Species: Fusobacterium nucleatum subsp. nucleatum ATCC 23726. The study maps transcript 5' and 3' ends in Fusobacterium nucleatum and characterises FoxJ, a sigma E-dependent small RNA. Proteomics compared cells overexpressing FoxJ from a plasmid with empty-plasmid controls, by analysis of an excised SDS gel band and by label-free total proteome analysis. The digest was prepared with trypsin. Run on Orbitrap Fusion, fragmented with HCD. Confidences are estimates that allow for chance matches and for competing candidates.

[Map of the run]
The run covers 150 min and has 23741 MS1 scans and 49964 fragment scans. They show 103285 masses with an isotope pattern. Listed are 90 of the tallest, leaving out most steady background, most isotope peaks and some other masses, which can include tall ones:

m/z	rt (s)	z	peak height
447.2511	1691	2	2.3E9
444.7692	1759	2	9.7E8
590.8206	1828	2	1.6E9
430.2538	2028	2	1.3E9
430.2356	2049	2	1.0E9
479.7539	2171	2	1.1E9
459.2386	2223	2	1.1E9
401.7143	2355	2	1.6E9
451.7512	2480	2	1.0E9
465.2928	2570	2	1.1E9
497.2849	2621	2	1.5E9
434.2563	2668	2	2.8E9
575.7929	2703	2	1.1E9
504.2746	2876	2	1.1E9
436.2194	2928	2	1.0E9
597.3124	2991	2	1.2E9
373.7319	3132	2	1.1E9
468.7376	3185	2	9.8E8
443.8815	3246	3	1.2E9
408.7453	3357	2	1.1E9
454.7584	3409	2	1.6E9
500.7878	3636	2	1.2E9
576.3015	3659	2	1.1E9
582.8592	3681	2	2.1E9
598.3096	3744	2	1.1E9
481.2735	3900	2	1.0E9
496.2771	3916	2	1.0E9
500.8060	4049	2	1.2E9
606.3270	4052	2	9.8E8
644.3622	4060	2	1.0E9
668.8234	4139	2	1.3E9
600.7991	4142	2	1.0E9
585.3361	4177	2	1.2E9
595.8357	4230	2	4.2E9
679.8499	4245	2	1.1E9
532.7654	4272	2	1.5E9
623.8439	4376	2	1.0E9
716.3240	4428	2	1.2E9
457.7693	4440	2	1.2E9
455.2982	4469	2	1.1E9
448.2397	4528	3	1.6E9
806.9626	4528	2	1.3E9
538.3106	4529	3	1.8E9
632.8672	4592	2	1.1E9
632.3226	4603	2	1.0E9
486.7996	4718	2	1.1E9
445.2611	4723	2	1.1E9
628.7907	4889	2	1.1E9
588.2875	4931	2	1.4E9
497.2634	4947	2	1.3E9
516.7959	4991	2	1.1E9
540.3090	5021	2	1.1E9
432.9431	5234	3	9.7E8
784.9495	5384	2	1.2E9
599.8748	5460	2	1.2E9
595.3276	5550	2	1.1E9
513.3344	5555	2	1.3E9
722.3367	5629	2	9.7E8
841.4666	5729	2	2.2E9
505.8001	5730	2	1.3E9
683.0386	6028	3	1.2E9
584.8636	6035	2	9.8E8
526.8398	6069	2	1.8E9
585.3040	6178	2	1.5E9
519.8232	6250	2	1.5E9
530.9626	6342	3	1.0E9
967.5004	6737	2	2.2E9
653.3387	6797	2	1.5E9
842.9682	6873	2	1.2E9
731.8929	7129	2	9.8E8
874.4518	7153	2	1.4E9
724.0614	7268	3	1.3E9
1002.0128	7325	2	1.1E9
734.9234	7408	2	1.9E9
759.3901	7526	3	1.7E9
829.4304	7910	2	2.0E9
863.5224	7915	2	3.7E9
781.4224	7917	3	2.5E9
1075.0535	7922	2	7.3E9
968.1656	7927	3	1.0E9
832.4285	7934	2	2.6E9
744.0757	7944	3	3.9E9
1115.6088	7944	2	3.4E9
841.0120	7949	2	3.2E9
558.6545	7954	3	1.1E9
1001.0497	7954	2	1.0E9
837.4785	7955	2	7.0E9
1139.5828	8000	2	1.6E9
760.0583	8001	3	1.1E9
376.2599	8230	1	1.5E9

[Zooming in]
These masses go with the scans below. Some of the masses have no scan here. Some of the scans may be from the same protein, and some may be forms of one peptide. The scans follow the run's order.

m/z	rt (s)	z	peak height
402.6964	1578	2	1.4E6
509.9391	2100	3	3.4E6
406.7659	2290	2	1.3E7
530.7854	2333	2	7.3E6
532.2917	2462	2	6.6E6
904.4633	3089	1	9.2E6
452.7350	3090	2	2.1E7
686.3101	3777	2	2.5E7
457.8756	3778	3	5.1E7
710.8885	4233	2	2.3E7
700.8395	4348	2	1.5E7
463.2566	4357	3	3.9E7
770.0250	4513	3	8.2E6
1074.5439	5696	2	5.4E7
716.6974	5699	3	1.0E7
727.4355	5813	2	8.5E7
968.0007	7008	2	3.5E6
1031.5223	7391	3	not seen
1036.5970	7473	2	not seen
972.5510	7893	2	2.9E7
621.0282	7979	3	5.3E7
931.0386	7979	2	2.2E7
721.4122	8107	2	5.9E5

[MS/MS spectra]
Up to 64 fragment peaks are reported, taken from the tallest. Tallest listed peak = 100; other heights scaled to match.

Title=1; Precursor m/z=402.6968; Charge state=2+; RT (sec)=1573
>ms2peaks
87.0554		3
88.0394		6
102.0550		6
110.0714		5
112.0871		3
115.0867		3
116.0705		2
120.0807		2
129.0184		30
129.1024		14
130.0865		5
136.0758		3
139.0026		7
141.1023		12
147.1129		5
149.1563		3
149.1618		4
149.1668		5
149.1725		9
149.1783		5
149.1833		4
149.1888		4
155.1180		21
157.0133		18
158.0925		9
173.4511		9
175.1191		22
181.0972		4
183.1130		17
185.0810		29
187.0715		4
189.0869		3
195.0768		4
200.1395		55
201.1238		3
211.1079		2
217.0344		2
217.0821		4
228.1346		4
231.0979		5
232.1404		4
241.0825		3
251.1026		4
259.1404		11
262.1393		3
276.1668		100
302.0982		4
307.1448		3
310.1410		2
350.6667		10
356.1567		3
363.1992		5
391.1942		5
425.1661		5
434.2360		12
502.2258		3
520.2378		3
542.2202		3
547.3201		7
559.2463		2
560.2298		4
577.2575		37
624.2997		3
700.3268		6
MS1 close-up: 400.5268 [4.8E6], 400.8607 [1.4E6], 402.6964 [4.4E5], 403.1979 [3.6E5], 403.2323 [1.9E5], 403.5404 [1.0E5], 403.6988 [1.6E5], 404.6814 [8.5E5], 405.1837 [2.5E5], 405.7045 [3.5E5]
Marked peaks: 175.12 y1; 276.17 y2; 391.19 y3; 520.24 y4; 577.26 y5; 228.13 b2; 158.09 y1-NH3; 259.14 y2-NH3; 502.23 y4-H2O; 559.25 y5-H2O; 560.23 y5-NH3; 211.11 b2-NH3; 87.06 a1; 200.14 a2; 187.07 internal-GE; 189.09 internal-DT-CO; 217.08 internal-DT; 302.10 internal-GED; 88.04 D immonium; 102.06 E immonium; 112.09 R-NH3 immonium
Top hit: NIGEDTR (0.99)

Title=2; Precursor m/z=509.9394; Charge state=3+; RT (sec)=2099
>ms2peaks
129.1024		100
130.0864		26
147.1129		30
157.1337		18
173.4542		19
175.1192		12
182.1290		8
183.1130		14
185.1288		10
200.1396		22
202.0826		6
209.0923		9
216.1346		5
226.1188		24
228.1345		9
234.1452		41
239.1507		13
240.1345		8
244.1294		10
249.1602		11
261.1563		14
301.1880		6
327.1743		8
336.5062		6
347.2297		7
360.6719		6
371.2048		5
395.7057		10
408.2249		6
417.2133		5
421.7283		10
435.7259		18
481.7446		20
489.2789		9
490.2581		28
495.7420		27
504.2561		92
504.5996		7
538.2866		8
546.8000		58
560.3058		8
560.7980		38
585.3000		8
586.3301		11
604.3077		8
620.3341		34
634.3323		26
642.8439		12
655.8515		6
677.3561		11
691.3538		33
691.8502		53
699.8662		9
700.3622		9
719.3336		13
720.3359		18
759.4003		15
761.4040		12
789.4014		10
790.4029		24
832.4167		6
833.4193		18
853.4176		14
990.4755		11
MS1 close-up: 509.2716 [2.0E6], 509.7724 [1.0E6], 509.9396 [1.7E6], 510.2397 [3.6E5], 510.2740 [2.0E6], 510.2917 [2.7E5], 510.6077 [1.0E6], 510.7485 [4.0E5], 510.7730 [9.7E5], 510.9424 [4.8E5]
Marked peaks: 147.11 y1; 261.16 y2; 408.22 y3; 585.30 b5; 371.20 b6 2+; 435.73 b7 2+; 504.26 b8 2+; 560.80 b9 2+; 634.33 b10 2+; 691.35 b11 2+; 129.10 y1-H2O; 130.09 y1-NH3; 244.13 y2-NH3; 239.15 b2-NH3; 853.42 b7-NH3; 990.48 b8-NH3; 495.74 b8-NH3 2+; 691.85 b11 2+ isotope
Top hit: VREAEREHIFNK (0.99)

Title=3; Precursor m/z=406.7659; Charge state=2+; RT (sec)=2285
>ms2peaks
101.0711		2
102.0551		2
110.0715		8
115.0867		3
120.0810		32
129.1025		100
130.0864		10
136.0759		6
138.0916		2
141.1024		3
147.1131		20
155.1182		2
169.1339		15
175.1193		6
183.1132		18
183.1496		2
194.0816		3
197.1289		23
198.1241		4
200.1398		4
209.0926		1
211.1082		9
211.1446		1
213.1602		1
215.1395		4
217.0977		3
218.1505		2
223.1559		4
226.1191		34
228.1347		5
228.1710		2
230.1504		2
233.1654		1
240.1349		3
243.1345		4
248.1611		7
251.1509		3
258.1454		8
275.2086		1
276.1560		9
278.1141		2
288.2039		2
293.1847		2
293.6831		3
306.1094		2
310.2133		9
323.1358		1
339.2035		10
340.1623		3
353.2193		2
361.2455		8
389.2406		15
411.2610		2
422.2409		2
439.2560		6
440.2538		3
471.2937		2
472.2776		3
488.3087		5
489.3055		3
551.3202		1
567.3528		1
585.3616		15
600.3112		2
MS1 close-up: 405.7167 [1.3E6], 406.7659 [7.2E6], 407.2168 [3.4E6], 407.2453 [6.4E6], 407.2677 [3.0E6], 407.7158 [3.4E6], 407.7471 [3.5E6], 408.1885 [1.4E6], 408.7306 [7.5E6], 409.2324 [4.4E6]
Marked peaks: 147.11 y1; 472.28 y4; 585.36 y5; 293.18 y5 2+; 228.17 b2; 567.35 b5; 129.10 y1-H2O; 130.09 y1-NH3; 211.14 b2-NH3; 102.06 E immonium
Top hit: KVLPEVK (0.45); or something else (0.55)

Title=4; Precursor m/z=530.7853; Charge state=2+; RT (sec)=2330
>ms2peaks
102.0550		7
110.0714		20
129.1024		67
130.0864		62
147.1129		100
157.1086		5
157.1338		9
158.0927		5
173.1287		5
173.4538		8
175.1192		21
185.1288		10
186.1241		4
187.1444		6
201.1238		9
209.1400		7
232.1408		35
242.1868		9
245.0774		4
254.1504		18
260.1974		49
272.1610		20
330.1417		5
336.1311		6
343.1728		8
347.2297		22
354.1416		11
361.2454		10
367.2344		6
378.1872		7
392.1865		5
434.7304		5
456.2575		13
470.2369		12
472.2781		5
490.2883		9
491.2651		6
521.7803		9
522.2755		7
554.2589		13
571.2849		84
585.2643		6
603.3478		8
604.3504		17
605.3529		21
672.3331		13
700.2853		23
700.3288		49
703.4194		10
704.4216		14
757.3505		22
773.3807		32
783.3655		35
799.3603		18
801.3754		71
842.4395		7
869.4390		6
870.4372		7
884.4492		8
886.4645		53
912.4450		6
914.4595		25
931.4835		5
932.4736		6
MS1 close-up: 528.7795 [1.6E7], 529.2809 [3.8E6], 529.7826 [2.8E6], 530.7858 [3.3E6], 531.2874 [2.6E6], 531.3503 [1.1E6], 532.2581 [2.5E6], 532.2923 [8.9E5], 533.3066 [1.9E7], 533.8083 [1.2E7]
Marked peaks: 147.11 y1; 260.20 y2; 361.25 y3; 490.29 y4; 343.17 b3; 456.26 b4; 571.28 b5; 700.33 b6; 801.38 b7; 914.46 b8; 129.10 y1-H2O; 130.09 y1-NH3; 242.19 y2-H2O; 472.28 y4-H2O; 554.26 b5-NH3; 783.37 b7-H2O; 392.19 b7-H2O 2+; 672.33 a6; 773.38 a7; 886.46 a8; 521.78 prec-H2O 2+; 522.28 prec-NH3 2+; 245.08 internal-DE; 102.06 E immonium
Top hit: RGEIDETLK (0.99)

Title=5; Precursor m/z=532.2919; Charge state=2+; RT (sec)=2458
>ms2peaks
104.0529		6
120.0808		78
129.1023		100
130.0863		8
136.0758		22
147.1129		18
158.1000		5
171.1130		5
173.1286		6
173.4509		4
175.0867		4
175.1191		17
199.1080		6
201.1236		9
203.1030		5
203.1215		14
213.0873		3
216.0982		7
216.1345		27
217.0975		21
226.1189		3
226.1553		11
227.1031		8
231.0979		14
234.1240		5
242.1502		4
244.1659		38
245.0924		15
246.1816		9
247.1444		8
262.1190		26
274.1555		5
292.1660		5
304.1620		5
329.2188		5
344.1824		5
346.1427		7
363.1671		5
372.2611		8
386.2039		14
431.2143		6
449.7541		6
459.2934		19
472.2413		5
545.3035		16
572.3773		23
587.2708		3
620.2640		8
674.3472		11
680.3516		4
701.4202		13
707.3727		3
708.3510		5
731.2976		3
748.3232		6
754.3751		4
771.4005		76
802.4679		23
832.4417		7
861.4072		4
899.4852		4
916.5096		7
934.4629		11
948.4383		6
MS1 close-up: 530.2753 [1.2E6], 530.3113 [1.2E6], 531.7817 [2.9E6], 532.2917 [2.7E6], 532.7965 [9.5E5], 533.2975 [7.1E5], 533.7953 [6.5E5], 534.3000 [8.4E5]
Marked peaks: 147.11 y1; 244.17 y2; 372.26 y3; 459.29 y4; 572.38 y5; 701.42 y6; 802.47 y7; 916.51 y8; 262.12 b2; 363.17 b3; 129.10 y1-H2O; 130.09 y1-NH3; 226.16 y2-H2O; 899.49 y8-NH3; 449.75 y8-H2O 2+; 245.09 b2-NH3; 346.14 b3-NH3; 234.12 a2; 329.22 internal-ISK; 344.18 internal-TEI; 431.21 internal-TEIS; 120.08 F immonium
Top hit: FNTEISKPK (0.99)
Probable co-eluting peptide: KYPELQER, charge 2, m/z 531.78; its peaks: 175.12 y1; 292.17 b2; 304.16 y2; 545.30 y4; 674.35 y5; 771.40 y6; 934.46 y7

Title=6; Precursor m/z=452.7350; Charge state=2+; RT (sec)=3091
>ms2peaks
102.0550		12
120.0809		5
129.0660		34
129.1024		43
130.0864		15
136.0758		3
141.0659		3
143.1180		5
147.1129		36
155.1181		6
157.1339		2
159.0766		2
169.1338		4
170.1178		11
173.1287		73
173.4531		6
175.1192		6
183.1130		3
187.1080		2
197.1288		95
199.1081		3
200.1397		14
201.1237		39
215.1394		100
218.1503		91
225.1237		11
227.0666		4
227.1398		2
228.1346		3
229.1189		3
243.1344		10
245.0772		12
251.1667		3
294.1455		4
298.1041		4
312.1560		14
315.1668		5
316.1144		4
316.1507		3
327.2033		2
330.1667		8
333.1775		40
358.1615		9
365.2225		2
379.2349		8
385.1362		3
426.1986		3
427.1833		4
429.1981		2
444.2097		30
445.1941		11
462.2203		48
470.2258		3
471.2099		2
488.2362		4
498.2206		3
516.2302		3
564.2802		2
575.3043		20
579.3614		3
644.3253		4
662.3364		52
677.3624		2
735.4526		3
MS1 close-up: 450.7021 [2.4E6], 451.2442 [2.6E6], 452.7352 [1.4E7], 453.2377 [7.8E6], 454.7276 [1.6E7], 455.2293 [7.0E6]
Marked peaks: 147.11 y1; 218.15 y2; 333.18 y3; 462.22 y4; 575.30 y5; 662.34 y6; 243.13 b2; 330.17 b3; 129.10 y1-H2O; 130.09 y1-NH3; 200.14 y2-H2O; 201.12 y2-NH3; 315.17 y3-H2O; 316.15 y3-NH3; 444.21 y4-H2O; 445.19 y4-NH3; 644.33 y6-H2O; 225.12 b2-H2O; 312.16 b3-H2O; 102.06 a1; 215.14 a2; 227.07 internal-ED-H2O; 245.08 internal-ED; 298.10 internal-EDA-H2O; 316.11 internal-EDA; 358.16 internal-LED; 429.20 internal-LEDA
Top hit: EISLEDAK (0.99)
Probable co-eluting peptide: GIGVLYKR, charge 2, m/z 453.28; its peaks: 175.12 y1; 228.13 b3; 327.20 b4; 579.36 y4; 735.45 y6

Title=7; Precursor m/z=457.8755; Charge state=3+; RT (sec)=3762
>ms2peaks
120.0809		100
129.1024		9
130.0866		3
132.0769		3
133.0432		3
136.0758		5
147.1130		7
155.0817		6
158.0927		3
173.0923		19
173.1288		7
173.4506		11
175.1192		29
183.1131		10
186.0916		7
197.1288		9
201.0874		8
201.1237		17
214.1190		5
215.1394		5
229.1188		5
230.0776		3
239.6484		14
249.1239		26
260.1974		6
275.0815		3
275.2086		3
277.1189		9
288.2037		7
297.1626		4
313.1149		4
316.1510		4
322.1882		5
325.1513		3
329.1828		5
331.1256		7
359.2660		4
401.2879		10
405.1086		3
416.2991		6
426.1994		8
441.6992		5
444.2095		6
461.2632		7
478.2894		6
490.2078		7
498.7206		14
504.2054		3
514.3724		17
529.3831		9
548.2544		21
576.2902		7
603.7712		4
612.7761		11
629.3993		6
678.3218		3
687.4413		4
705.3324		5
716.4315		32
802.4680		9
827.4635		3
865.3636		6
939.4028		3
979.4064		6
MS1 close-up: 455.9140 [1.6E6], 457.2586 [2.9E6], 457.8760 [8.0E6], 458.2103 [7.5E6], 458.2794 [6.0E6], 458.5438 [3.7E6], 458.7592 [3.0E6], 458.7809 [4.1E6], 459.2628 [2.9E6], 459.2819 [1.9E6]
Marked peaks: 175.12 y1; 478.29 y3; 239.65 y3 2+; 297.16 y4 2+; 441.70 y6 2+; 498.72 y7 2+; 548.25 y8 2+; 612.78 y9 2+; 277.12 b2; 158.09 y1-NH3; 461.26 y3-NH3; 576.29 y4-NH3; 705.33 y5-NH3; 865.36 y6-NH3; 979.41 y7-NH3; 490.21 y7-NH3 2+; 603.77 y9-H2O 2+; 249.12 a2; 214.12 internal-VN; 275.08 internal-NC[Carbamidomethyl]; 405.11 internal-C[Carbamidomethyl]ED; 120.08 F immonium; 133.04 C(cam) immonium
Top hit: FEVNC[Carbamidomethyl]EDFRR (0.99)
Probable co-eluting peptide: IDNTLVLK, charge 2, m/z 458.28; its peaks: 147.11 y1; 229.12 b2; 260.20 y2; 359.27 y3; 444.21 b4; 687.44 y6; 802.47 y7

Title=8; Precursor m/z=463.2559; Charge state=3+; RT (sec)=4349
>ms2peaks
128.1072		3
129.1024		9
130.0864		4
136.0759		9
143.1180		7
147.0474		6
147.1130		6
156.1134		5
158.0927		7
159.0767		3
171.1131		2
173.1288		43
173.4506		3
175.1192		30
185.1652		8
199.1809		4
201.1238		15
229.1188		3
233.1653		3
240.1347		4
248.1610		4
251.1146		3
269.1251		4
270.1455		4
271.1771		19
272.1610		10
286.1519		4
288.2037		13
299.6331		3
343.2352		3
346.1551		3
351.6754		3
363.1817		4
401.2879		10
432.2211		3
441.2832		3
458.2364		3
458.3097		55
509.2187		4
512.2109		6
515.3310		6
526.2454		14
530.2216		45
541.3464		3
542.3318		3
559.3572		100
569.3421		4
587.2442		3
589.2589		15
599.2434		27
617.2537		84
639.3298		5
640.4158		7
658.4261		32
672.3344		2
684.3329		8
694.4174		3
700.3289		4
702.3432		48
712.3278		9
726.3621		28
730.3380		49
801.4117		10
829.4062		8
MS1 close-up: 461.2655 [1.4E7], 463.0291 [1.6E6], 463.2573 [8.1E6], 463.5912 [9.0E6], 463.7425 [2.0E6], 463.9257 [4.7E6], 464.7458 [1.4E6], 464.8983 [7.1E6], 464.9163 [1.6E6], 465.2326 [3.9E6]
Marked peaks: 175.12 y1; 288.20 y2; 401.29 y3; 458.31 y4; 559.36 y5; 658.43 y6; 286.15 b2; 530.22 b4; 617.25 b5; 730.34 b6; 829.41 b7; 158.09 y1-NH3; 271.18 y2-NH3; 441.28 y4-NH3; 541.35 y5-H2O; 542.33 y5-NH3; 640.42 y6-H2O; 269.13 b2-NH3; 512.21 b4-H2O; 599.24 b5-H2O; 712.33 b6-H2O; 589.26 a5; 702.34 a6; 801.41 a7; 143.12 internal-GI-CO; 159.08 internal-TG; 171.11 internal-GI; 173.13 internal-SI-CO; 201.12 internal-SI; 272.16 internal-TGI
Top hit: EREDSIVTGIIR (0.99)

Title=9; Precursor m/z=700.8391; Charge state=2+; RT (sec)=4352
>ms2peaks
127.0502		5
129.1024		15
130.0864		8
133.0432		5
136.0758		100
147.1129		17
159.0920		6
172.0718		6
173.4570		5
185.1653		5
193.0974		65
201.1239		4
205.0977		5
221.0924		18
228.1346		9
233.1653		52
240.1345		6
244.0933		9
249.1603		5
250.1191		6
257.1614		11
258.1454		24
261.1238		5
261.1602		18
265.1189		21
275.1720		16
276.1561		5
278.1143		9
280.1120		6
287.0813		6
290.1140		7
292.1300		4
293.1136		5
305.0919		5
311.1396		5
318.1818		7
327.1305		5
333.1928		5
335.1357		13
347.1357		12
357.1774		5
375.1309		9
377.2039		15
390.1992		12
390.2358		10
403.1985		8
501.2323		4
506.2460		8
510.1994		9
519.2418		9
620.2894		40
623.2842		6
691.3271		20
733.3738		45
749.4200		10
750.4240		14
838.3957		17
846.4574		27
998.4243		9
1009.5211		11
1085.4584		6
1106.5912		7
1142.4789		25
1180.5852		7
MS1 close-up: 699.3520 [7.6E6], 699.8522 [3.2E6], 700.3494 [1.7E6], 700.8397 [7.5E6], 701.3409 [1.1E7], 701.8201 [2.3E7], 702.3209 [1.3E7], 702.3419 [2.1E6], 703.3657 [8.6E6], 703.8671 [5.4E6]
Marked peaks: 147.11 y1; 276.16 y2; 377.20 y3; 506.25 y4; 620.29 y5; 733.37 y6; 846.46 y7; 1009.52 y8; 1180.59 y10; 221.09 b2; 278.11 b3; 129.10 y1-H2O; 130.09 y1-NH3; 258.15 y2-H2O; 375.13 b4-NH3; 193.10 a2; 250.12 a3; 172.07 internal-GN; 228.13 internal-LN; 244.09 internal-NE; 335.14 internal-YGN; 357.18 internal-LNE; 136.08 Y immonium
Top hit: GYGNYILNETEK (0.99)
Probable co-eluting peptide: LFGSC[Carbamidomethyl]FATEDQK, charge 2, m/z 701.82; its peaks: 261.16 b2; 275.17 y2; 318.18 b3; 390.20 y3; 519.24 y4; 691.33 y6; 838.40 y7; 998.42 y8; 1085.46 y9; 1142.48 y10

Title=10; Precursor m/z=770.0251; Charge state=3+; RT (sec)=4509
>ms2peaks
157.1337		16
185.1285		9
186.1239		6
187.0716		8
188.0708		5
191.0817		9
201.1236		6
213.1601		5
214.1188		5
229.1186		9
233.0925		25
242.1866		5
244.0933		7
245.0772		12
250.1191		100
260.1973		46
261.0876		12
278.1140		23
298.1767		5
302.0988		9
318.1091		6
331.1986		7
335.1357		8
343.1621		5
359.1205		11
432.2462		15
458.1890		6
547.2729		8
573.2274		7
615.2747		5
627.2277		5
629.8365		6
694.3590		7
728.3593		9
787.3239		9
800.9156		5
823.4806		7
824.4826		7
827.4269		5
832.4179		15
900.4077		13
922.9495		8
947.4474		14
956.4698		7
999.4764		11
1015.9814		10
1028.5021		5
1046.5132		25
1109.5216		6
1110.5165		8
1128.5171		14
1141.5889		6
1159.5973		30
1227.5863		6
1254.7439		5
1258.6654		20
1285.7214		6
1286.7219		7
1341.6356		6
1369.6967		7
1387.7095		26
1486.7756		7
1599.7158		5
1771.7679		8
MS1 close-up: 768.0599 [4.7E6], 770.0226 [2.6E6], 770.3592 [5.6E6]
Marked peaks: 260.20 y2; 432.25 y4; 547.27 y5; 832.42 y7; 947.45 y8; 1046.51 y9; 1159.60 y10; 1258.67 y11; 629.84 y11 2+; 1387.71 y12; 694.36 y12 2+; 1486.78 y13; 800.92 y14 2+; 922.95 y16 2+; 1015.98 y18 2+; 278.11 b2; 335.14 b3; 242.19 y2-H2O; 1028.50 y9-H2O; 1141.59 y10-H2O; 1369.70 y12-H2O; 261.09 b2-NH3; 318.11 b3-NH3; 250.12 a2; 186.12 internal-NV-CO; 187.07 internal-GE; 201.12 internal-VE-CO; 213.16 internal-VI; 214.12 internal-NV; 229.12 internal-VE; 244.09 internal-EN; 245.08 internal-ED; 302.10 internal-GED; 343.16 internal-ENV; 359.12 internal-DEN; 458.19 internal-DENV
Top hit: NYGEDENVEVIVDREN[Deamidated]GDIK (0.99)

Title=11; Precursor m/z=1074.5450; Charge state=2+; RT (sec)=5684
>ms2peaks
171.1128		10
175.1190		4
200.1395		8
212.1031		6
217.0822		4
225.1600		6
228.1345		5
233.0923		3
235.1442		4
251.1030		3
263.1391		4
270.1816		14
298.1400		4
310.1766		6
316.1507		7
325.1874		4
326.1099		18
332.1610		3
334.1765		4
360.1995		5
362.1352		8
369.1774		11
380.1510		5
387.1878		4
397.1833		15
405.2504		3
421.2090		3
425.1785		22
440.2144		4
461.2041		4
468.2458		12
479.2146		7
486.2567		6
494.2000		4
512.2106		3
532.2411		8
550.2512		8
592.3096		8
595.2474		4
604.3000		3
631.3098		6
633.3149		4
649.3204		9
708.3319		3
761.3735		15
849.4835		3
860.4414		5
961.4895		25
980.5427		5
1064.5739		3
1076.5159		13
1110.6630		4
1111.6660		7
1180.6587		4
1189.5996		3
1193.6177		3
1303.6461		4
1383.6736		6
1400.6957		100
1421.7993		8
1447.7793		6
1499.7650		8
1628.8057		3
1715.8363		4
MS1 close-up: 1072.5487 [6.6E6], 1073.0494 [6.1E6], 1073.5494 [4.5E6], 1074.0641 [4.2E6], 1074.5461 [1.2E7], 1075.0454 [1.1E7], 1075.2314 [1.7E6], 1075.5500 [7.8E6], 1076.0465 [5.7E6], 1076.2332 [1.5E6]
Marked peaks: 175.12 y1; 360.20 y3; 633.31 y5; 761.37 y7; 860.44 y8; 961.49 y9; 1076.52 y10; 1189.60 y11; 1303.65 y12; 1400.70 y13; 1499.77 y14; 1628.81 y15; 1715.84 y16; 171.11 b2; 270.18 b3; 649.32 b6; 1383.67 y13-NH3; 631.31 b6-H2O; 200.14 internal-NI-CO; 212.10 internal-PN; 217.08 internal-SE; 228.13 internal-NI; 233.09 internal-YS-H2O; 235.14 internal-VY-CO; 251.10 internal-YS; 263.14 internal-VY; 298.14 internal-SEV-H2O; 316.15 internal-SEV; 325.19 internal-PNI; 334.18 internal-AVY; 421.21 internal-AVYS; 440.21 internal-EVPN; 479.21 internal-VYSE
Top hit: VAVYSEVPNIDTVGAC[Carbamidomethyl]IGQR (0.99)

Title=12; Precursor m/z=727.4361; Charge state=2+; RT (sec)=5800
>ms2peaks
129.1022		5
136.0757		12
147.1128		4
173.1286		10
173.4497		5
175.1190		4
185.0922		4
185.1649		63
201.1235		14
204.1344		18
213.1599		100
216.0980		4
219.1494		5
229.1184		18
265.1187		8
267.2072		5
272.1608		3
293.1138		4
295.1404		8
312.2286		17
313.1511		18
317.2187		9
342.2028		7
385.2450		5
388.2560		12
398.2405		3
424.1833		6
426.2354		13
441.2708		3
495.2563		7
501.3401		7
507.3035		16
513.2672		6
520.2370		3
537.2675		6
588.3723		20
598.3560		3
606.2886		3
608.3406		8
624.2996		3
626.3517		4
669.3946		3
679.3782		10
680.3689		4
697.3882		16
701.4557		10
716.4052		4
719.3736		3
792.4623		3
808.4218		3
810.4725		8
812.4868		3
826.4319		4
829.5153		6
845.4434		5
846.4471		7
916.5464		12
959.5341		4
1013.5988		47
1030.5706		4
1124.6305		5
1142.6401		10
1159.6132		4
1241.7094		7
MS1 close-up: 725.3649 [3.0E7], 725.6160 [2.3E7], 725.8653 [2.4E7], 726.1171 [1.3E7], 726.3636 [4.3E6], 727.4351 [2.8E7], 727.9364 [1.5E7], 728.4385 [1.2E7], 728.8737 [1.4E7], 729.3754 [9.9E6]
Marked peaks: 147.11 y1; 204.13 y2; 317.22 y3; 388.26 y4; 501.34 y5; 588.37 y6; 701.46 y7; 829.52 y8; 916.55 y9; 1013.60 y10; 507.30 y10 2+; 1142.64 y11; 1241.71 y12; 213.16 b2; 312.23 b3; 441.27 b4; 129.10 y1-H2O; 812.49 y8-NH3; 1124.63 y11-H2O; 669.39 y13-NH3 2+; 185.16 a2; 173.13 internal-LS-CO; 185.09 internal-PS; 201.12 internal-LS; 216.10 internal-SQ; 229.12 internal-VE; 272.16 internal-SLA; 295.14 internal-PSQ-H2O; 313.15 internal-PSQ; 342.20 internal-LVE; 385.25 internal-LSLA; 426.24 internal-PSQL; 513.27 internal-PSQLS; 626.35 internal-PSQLSL
Top hit: VLVEPSQLSLAIGK (0.99)

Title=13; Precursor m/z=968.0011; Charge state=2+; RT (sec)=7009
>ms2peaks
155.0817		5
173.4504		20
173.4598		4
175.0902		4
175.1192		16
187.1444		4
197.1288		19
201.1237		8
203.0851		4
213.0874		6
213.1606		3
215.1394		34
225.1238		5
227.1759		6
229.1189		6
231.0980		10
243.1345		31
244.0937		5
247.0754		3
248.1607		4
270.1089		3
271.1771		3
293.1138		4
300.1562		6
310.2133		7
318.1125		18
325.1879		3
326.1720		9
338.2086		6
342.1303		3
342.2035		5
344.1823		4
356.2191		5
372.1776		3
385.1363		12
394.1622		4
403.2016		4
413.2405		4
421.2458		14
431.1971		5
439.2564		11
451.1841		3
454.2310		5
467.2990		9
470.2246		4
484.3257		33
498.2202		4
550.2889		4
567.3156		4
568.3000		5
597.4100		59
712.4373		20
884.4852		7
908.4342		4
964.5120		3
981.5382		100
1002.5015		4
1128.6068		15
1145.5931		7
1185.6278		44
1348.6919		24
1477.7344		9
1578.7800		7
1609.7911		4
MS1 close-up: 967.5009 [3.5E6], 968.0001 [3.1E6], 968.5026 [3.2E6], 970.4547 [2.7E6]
Marked peaks: no assignments
Top hit: no confident match

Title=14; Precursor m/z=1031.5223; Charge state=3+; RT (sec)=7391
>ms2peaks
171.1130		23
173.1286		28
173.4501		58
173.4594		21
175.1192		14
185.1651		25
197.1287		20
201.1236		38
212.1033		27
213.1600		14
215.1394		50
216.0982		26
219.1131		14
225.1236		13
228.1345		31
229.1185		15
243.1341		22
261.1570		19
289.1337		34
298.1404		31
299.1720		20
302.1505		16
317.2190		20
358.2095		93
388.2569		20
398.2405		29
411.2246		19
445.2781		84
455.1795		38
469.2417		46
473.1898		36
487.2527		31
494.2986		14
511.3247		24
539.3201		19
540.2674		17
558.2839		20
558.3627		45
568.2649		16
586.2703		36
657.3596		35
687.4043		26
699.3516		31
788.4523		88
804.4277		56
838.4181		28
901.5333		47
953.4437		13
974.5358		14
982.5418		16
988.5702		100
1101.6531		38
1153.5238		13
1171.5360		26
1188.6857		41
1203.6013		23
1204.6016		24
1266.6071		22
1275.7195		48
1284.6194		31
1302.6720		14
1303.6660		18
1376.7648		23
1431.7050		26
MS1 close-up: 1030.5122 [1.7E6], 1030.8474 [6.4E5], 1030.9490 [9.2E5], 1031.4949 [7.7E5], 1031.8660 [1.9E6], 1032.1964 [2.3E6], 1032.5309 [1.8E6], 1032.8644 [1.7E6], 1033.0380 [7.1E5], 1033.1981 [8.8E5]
Marked peaks: no assignments
Top hit: no reliable match

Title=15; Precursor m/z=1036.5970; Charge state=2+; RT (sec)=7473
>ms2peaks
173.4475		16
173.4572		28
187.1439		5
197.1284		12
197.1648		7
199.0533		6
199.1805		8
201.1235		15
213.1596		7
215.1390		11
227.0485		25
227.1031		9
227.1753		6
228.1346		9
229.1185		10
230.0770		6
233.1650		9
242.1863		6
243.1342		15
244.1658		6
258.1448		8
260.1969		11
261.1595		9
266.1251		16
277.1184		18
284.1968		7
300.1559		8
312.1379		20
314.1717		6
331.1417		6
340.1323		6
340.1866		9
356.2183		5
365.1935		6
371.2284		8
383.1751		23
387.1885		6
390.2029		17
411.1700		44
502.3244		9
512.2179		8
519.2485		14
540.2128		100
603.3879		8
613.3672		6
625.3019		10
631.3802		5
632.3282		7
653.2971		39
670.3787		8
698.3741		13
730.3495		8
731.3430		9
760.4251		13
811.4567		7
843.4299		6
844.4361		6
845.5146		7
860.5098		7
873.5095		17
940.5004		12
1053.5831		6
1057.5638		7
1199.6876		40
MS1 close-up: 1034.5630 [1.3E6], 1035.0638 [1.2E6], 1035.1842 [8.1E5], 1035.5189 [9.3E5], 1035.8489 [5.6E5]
Marked peaks: 260.20 y2; 502.32 y4; 860.51 y8; 1199.69 y11; 242.19 b2; 631.38 b5; 760.43 b6; 873.51 b7; 371.23 y3-H2O; 613.37 b5-H2O; 603.39 a5; 845.51 a7
Top hit: KLFEIEIPEITSGIIEIK (0.90)

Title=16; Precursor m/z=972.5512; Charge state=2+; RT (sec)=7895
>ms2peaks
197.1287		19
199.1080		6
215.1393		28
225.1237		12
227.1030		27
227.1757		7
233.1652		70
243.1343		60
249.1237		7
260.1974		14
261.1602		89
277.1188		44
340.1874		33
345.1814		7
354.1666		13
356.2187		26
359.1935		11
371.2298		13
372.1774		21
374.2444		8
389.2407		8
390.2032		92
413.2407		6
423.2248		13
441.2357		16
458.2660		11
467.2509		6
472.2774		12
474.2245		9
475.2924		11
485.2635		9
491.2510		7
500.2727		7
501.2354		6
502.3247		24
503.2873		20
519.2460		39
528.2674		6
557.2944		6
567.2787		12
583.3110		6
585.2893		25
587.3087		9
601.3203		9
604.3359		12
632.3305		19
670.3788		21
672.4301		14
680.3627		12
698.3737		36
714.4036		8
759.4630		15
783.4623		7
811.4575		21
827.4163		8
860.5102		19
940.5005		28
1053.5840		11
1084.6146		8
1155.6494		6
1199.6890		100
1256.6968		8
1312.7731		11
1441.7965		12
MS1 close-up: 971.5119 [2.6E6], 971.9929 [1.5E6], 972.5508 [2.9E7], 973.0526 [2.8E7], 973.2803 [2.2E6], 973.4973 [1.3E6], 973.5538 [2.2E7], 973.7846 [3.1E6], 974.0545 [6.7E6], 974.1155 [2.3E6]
Relative to scan 15, this peptide measures about 128.09 Da lighter. The peaks in common include scan 15's y2, y4, y8 and y11. Shifted by that mass: that scan's b5 to 503.29 (b4 here), b6 to 632.33 (b5 here).
Marked peaks: 260.20 y2; 389.24 y3; 502.32 y4; 672.43 y6; 759.46 y7; 860.51 y8; 1199.69 y11; 1312.77 y12; 261.16 b2; 390.20 b3; 503.29 b4; 632.33 b5; 371.23 y3-H2O; 233.17 a2; 475.29 a4; 604.34 a5; 197.13 internal-IT-H2O; 199.11 internal-PE-CO; 215.14 internal-IT; 225.12 internal-EI-H2O; 227.10 internal-PE; 227.18 internal-II; 243.13 internal-EI; 249.12 internal-FE-CO; 277.12 internal-FE; 340.19 internal-EIP; 354.17 internal-EIE-H2O; 356.22 internal-IEI; 359.19 internal-ITSG; 372.18 internal-EIE; 413.24 internal-GIIE; 441.24 internal-PEIT; 485.26 internal-EIEI; 519.25 internal-FEIE; 528.27 internal-PEITS; 585.29 internal-PEITSG
Top hit: LFEIEIPEITSGIIEIK (0.99)

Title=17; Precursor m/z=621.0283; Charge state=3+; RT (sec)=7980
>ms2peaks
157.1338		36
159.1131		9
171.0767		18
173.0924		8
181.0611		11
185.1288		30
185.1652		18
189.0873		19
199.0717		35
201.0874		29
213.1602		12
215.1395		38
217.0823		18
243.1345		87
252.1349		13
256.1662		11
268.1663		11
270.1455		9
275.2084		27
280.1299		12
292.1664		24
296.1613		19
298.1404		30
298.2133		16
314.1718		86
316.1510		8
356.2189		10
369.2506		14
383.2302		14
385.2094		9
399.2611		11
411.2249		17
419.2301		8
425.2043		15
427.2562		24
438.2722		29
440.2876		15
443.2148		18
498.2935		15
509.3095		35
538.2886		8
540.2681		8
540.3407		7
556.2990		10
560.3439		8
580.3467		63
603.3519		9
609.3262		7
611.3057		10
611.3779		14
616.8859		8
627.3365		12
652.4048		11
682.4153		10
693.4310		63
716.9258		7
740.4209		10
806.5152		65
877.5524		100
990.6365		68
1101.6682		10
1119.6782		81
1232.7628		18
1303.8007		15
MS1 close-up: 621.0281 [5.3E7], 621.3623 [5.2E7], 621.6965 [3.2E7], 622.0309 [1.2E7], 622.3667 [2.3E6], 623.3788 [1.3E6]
Marked peaks: 275.21 y2; 438.27 y3; 509.31 y4; 580.35 y5; 693.43 y6; 806.52 y7; 877.55 y8; 990.64 y9; 1119.68 y10; 560.34 y10 2+; 1232.76 y11; 616.89 y11 2+; 1303.80 y12; 652.40 y12 2+; 716.93 y13 2+; 217.08 b2; 316.15 b3; 1101.67 y10-H2O; 199.07 b2-H2O; 298.14 b3-H2O; 411.22 b4-H2O; 540.27 b5-H2O; 611.31 b6-H2O; 189.09 a2; 157.13 internal-AI-CO; 173.09 internal-EA-CO; 185.13 internal-AI; 185.17 internal-VL-CO; 201.09 internal-EA; 213.16 internal-VL; 215.14 internal-LE-CO; 243.13 internal-LE; 256.17 internal-LAA; 292.17 internal-YK; 296.16 internal-LEA-H2O; 298.21 internal-LAL; 314.17 internal-LEA; 356.22 internal-IEL; 369.25 internal-ALLA; 419.23 internal-LAAY; 427.26 internal-LEAI; 443.21 internal-EAIE
Top hit: ESVLEAIELALLAAYKK (0.99)

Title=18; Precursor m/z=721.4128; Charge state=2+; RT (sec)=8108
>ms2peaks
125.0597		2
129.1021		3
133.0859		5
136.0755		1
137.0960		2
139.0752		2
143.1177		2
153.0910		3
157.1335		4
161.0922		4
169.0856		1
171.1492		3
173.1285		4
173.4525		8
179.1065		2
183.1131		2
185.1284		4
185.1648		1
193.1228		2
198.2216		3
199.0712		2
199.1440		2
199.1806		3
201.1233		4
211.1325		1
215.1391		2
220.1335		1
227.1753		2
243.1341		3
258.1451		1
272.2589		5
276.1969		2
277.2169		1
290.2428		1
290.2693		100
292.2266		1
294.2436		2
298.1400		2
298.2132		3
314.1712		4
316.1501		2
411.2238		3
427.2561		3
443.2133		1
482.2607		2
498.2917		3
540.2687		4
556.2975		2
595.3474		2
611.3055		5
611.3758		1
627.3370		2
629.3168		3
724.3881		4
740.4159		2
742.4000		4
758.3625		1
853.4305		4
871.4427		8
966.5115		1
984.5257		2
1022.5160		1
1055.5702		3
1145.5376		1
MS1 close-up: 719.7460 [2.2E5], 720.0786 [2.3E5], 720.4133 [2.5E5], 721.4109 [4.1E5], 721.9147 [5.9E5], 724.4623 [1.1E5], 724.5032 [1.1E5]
Marked peaks: 161.09 y2; 316.15 b3; 629.32 b6; 742.40 b7; 871.44 b8; 984.53 b9; 1055.57 b10; 199.07 b2-H2O; 298.14 b3-H2O; 411.22 b4-H2O; 540.27 b5-H2O; 611.31 b6-H2O; 724.39 b7-H2O; 853.43 b8-H2O; 966.51 b9-H2O
Top hit: ESVLEAIELALLAA (0.99)

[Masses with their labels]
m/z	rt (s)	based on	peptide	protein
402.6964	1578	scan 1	NIGEDTR	Permease, YjgP/YjgQ family (D5RAD0)
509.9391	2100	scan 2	VREAEREHIFNK	nusA
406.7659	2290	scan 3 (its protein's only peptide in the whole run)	KVLPEVK (only a guess)	Methionine synthase (A0A3P1VVT5), if the peptide is right (rests on one peptide)
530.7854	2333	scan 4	RGEIDETLK	Permease, YjgP/YjgQ family (D5RAD0)
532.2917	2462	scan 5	FNTEISKPK	Permease, YjgP/YjgQ family (D5RAD0)
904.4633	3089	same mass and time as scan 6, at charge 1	EISLEDAK	nusA
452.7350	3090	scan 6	EISLEDAK	nusA
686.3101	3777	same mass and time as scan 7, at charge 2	FEVNC[Carbamidomethyl]EDFRR	nusA
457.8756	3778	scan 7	FEVNC[Carbamidomethyl]EDFRR	nusA
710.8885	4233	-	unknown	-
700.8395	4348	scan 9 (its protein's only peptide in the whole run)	GYGNYILNETEK	Acetyltransferase, GNAT family (D5RF73) (rests on one peptide)
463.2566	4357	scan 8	EREDSIVTGIIR	nusA
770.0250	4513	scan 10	NYGEDENVEVIVDREN[Deamidated]GDIK	nusA
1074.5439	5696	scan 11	VAVYSEVPNIDTVGAC[Carbamidomethyl]IGQR	nusA
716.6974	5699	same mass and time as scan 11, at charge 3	VAVYSEVPNIDTVGAC[Carbamidomethyl]IGQR	nusA
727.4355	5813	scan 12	VLVEPSQLSLAIGK	nusA
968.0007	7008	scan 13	unknown	-
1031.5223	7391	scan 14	unknown	-
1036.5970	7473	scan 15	KLFEIEIPEITSGIIEIK	nusA
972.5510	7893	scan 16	LFEIEIPEITSGIIEIK	nusA
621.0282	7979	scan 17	ESVLEAIELALLAAYKK	nusA
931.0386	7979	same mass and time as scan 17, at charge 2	ESVLEAIELALLAAYKK	nusA
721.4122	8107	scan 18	ESVLEAIELALLAA	nusA

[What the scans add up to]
- Scans 1, 4 and 5: 3 peptides of Permease, YjgP/YjgQ family (HMPREF0397_0165, D5RAD0). These scans cover residues 135-143, 182-190 and 265-271 of its 363 residues.
- Scans 2, 6, 7, 8, 10, 11, 12, 15, 16, 17 and 18: 11 peptides of Transcription termination/antitermination protein NusA (nusA, D5RDJ3). These scans cover residues 25-61, 80-87, 101-110, 124-135, 138-149, 213-230, 242-261 and 312-325 of its 357 residues.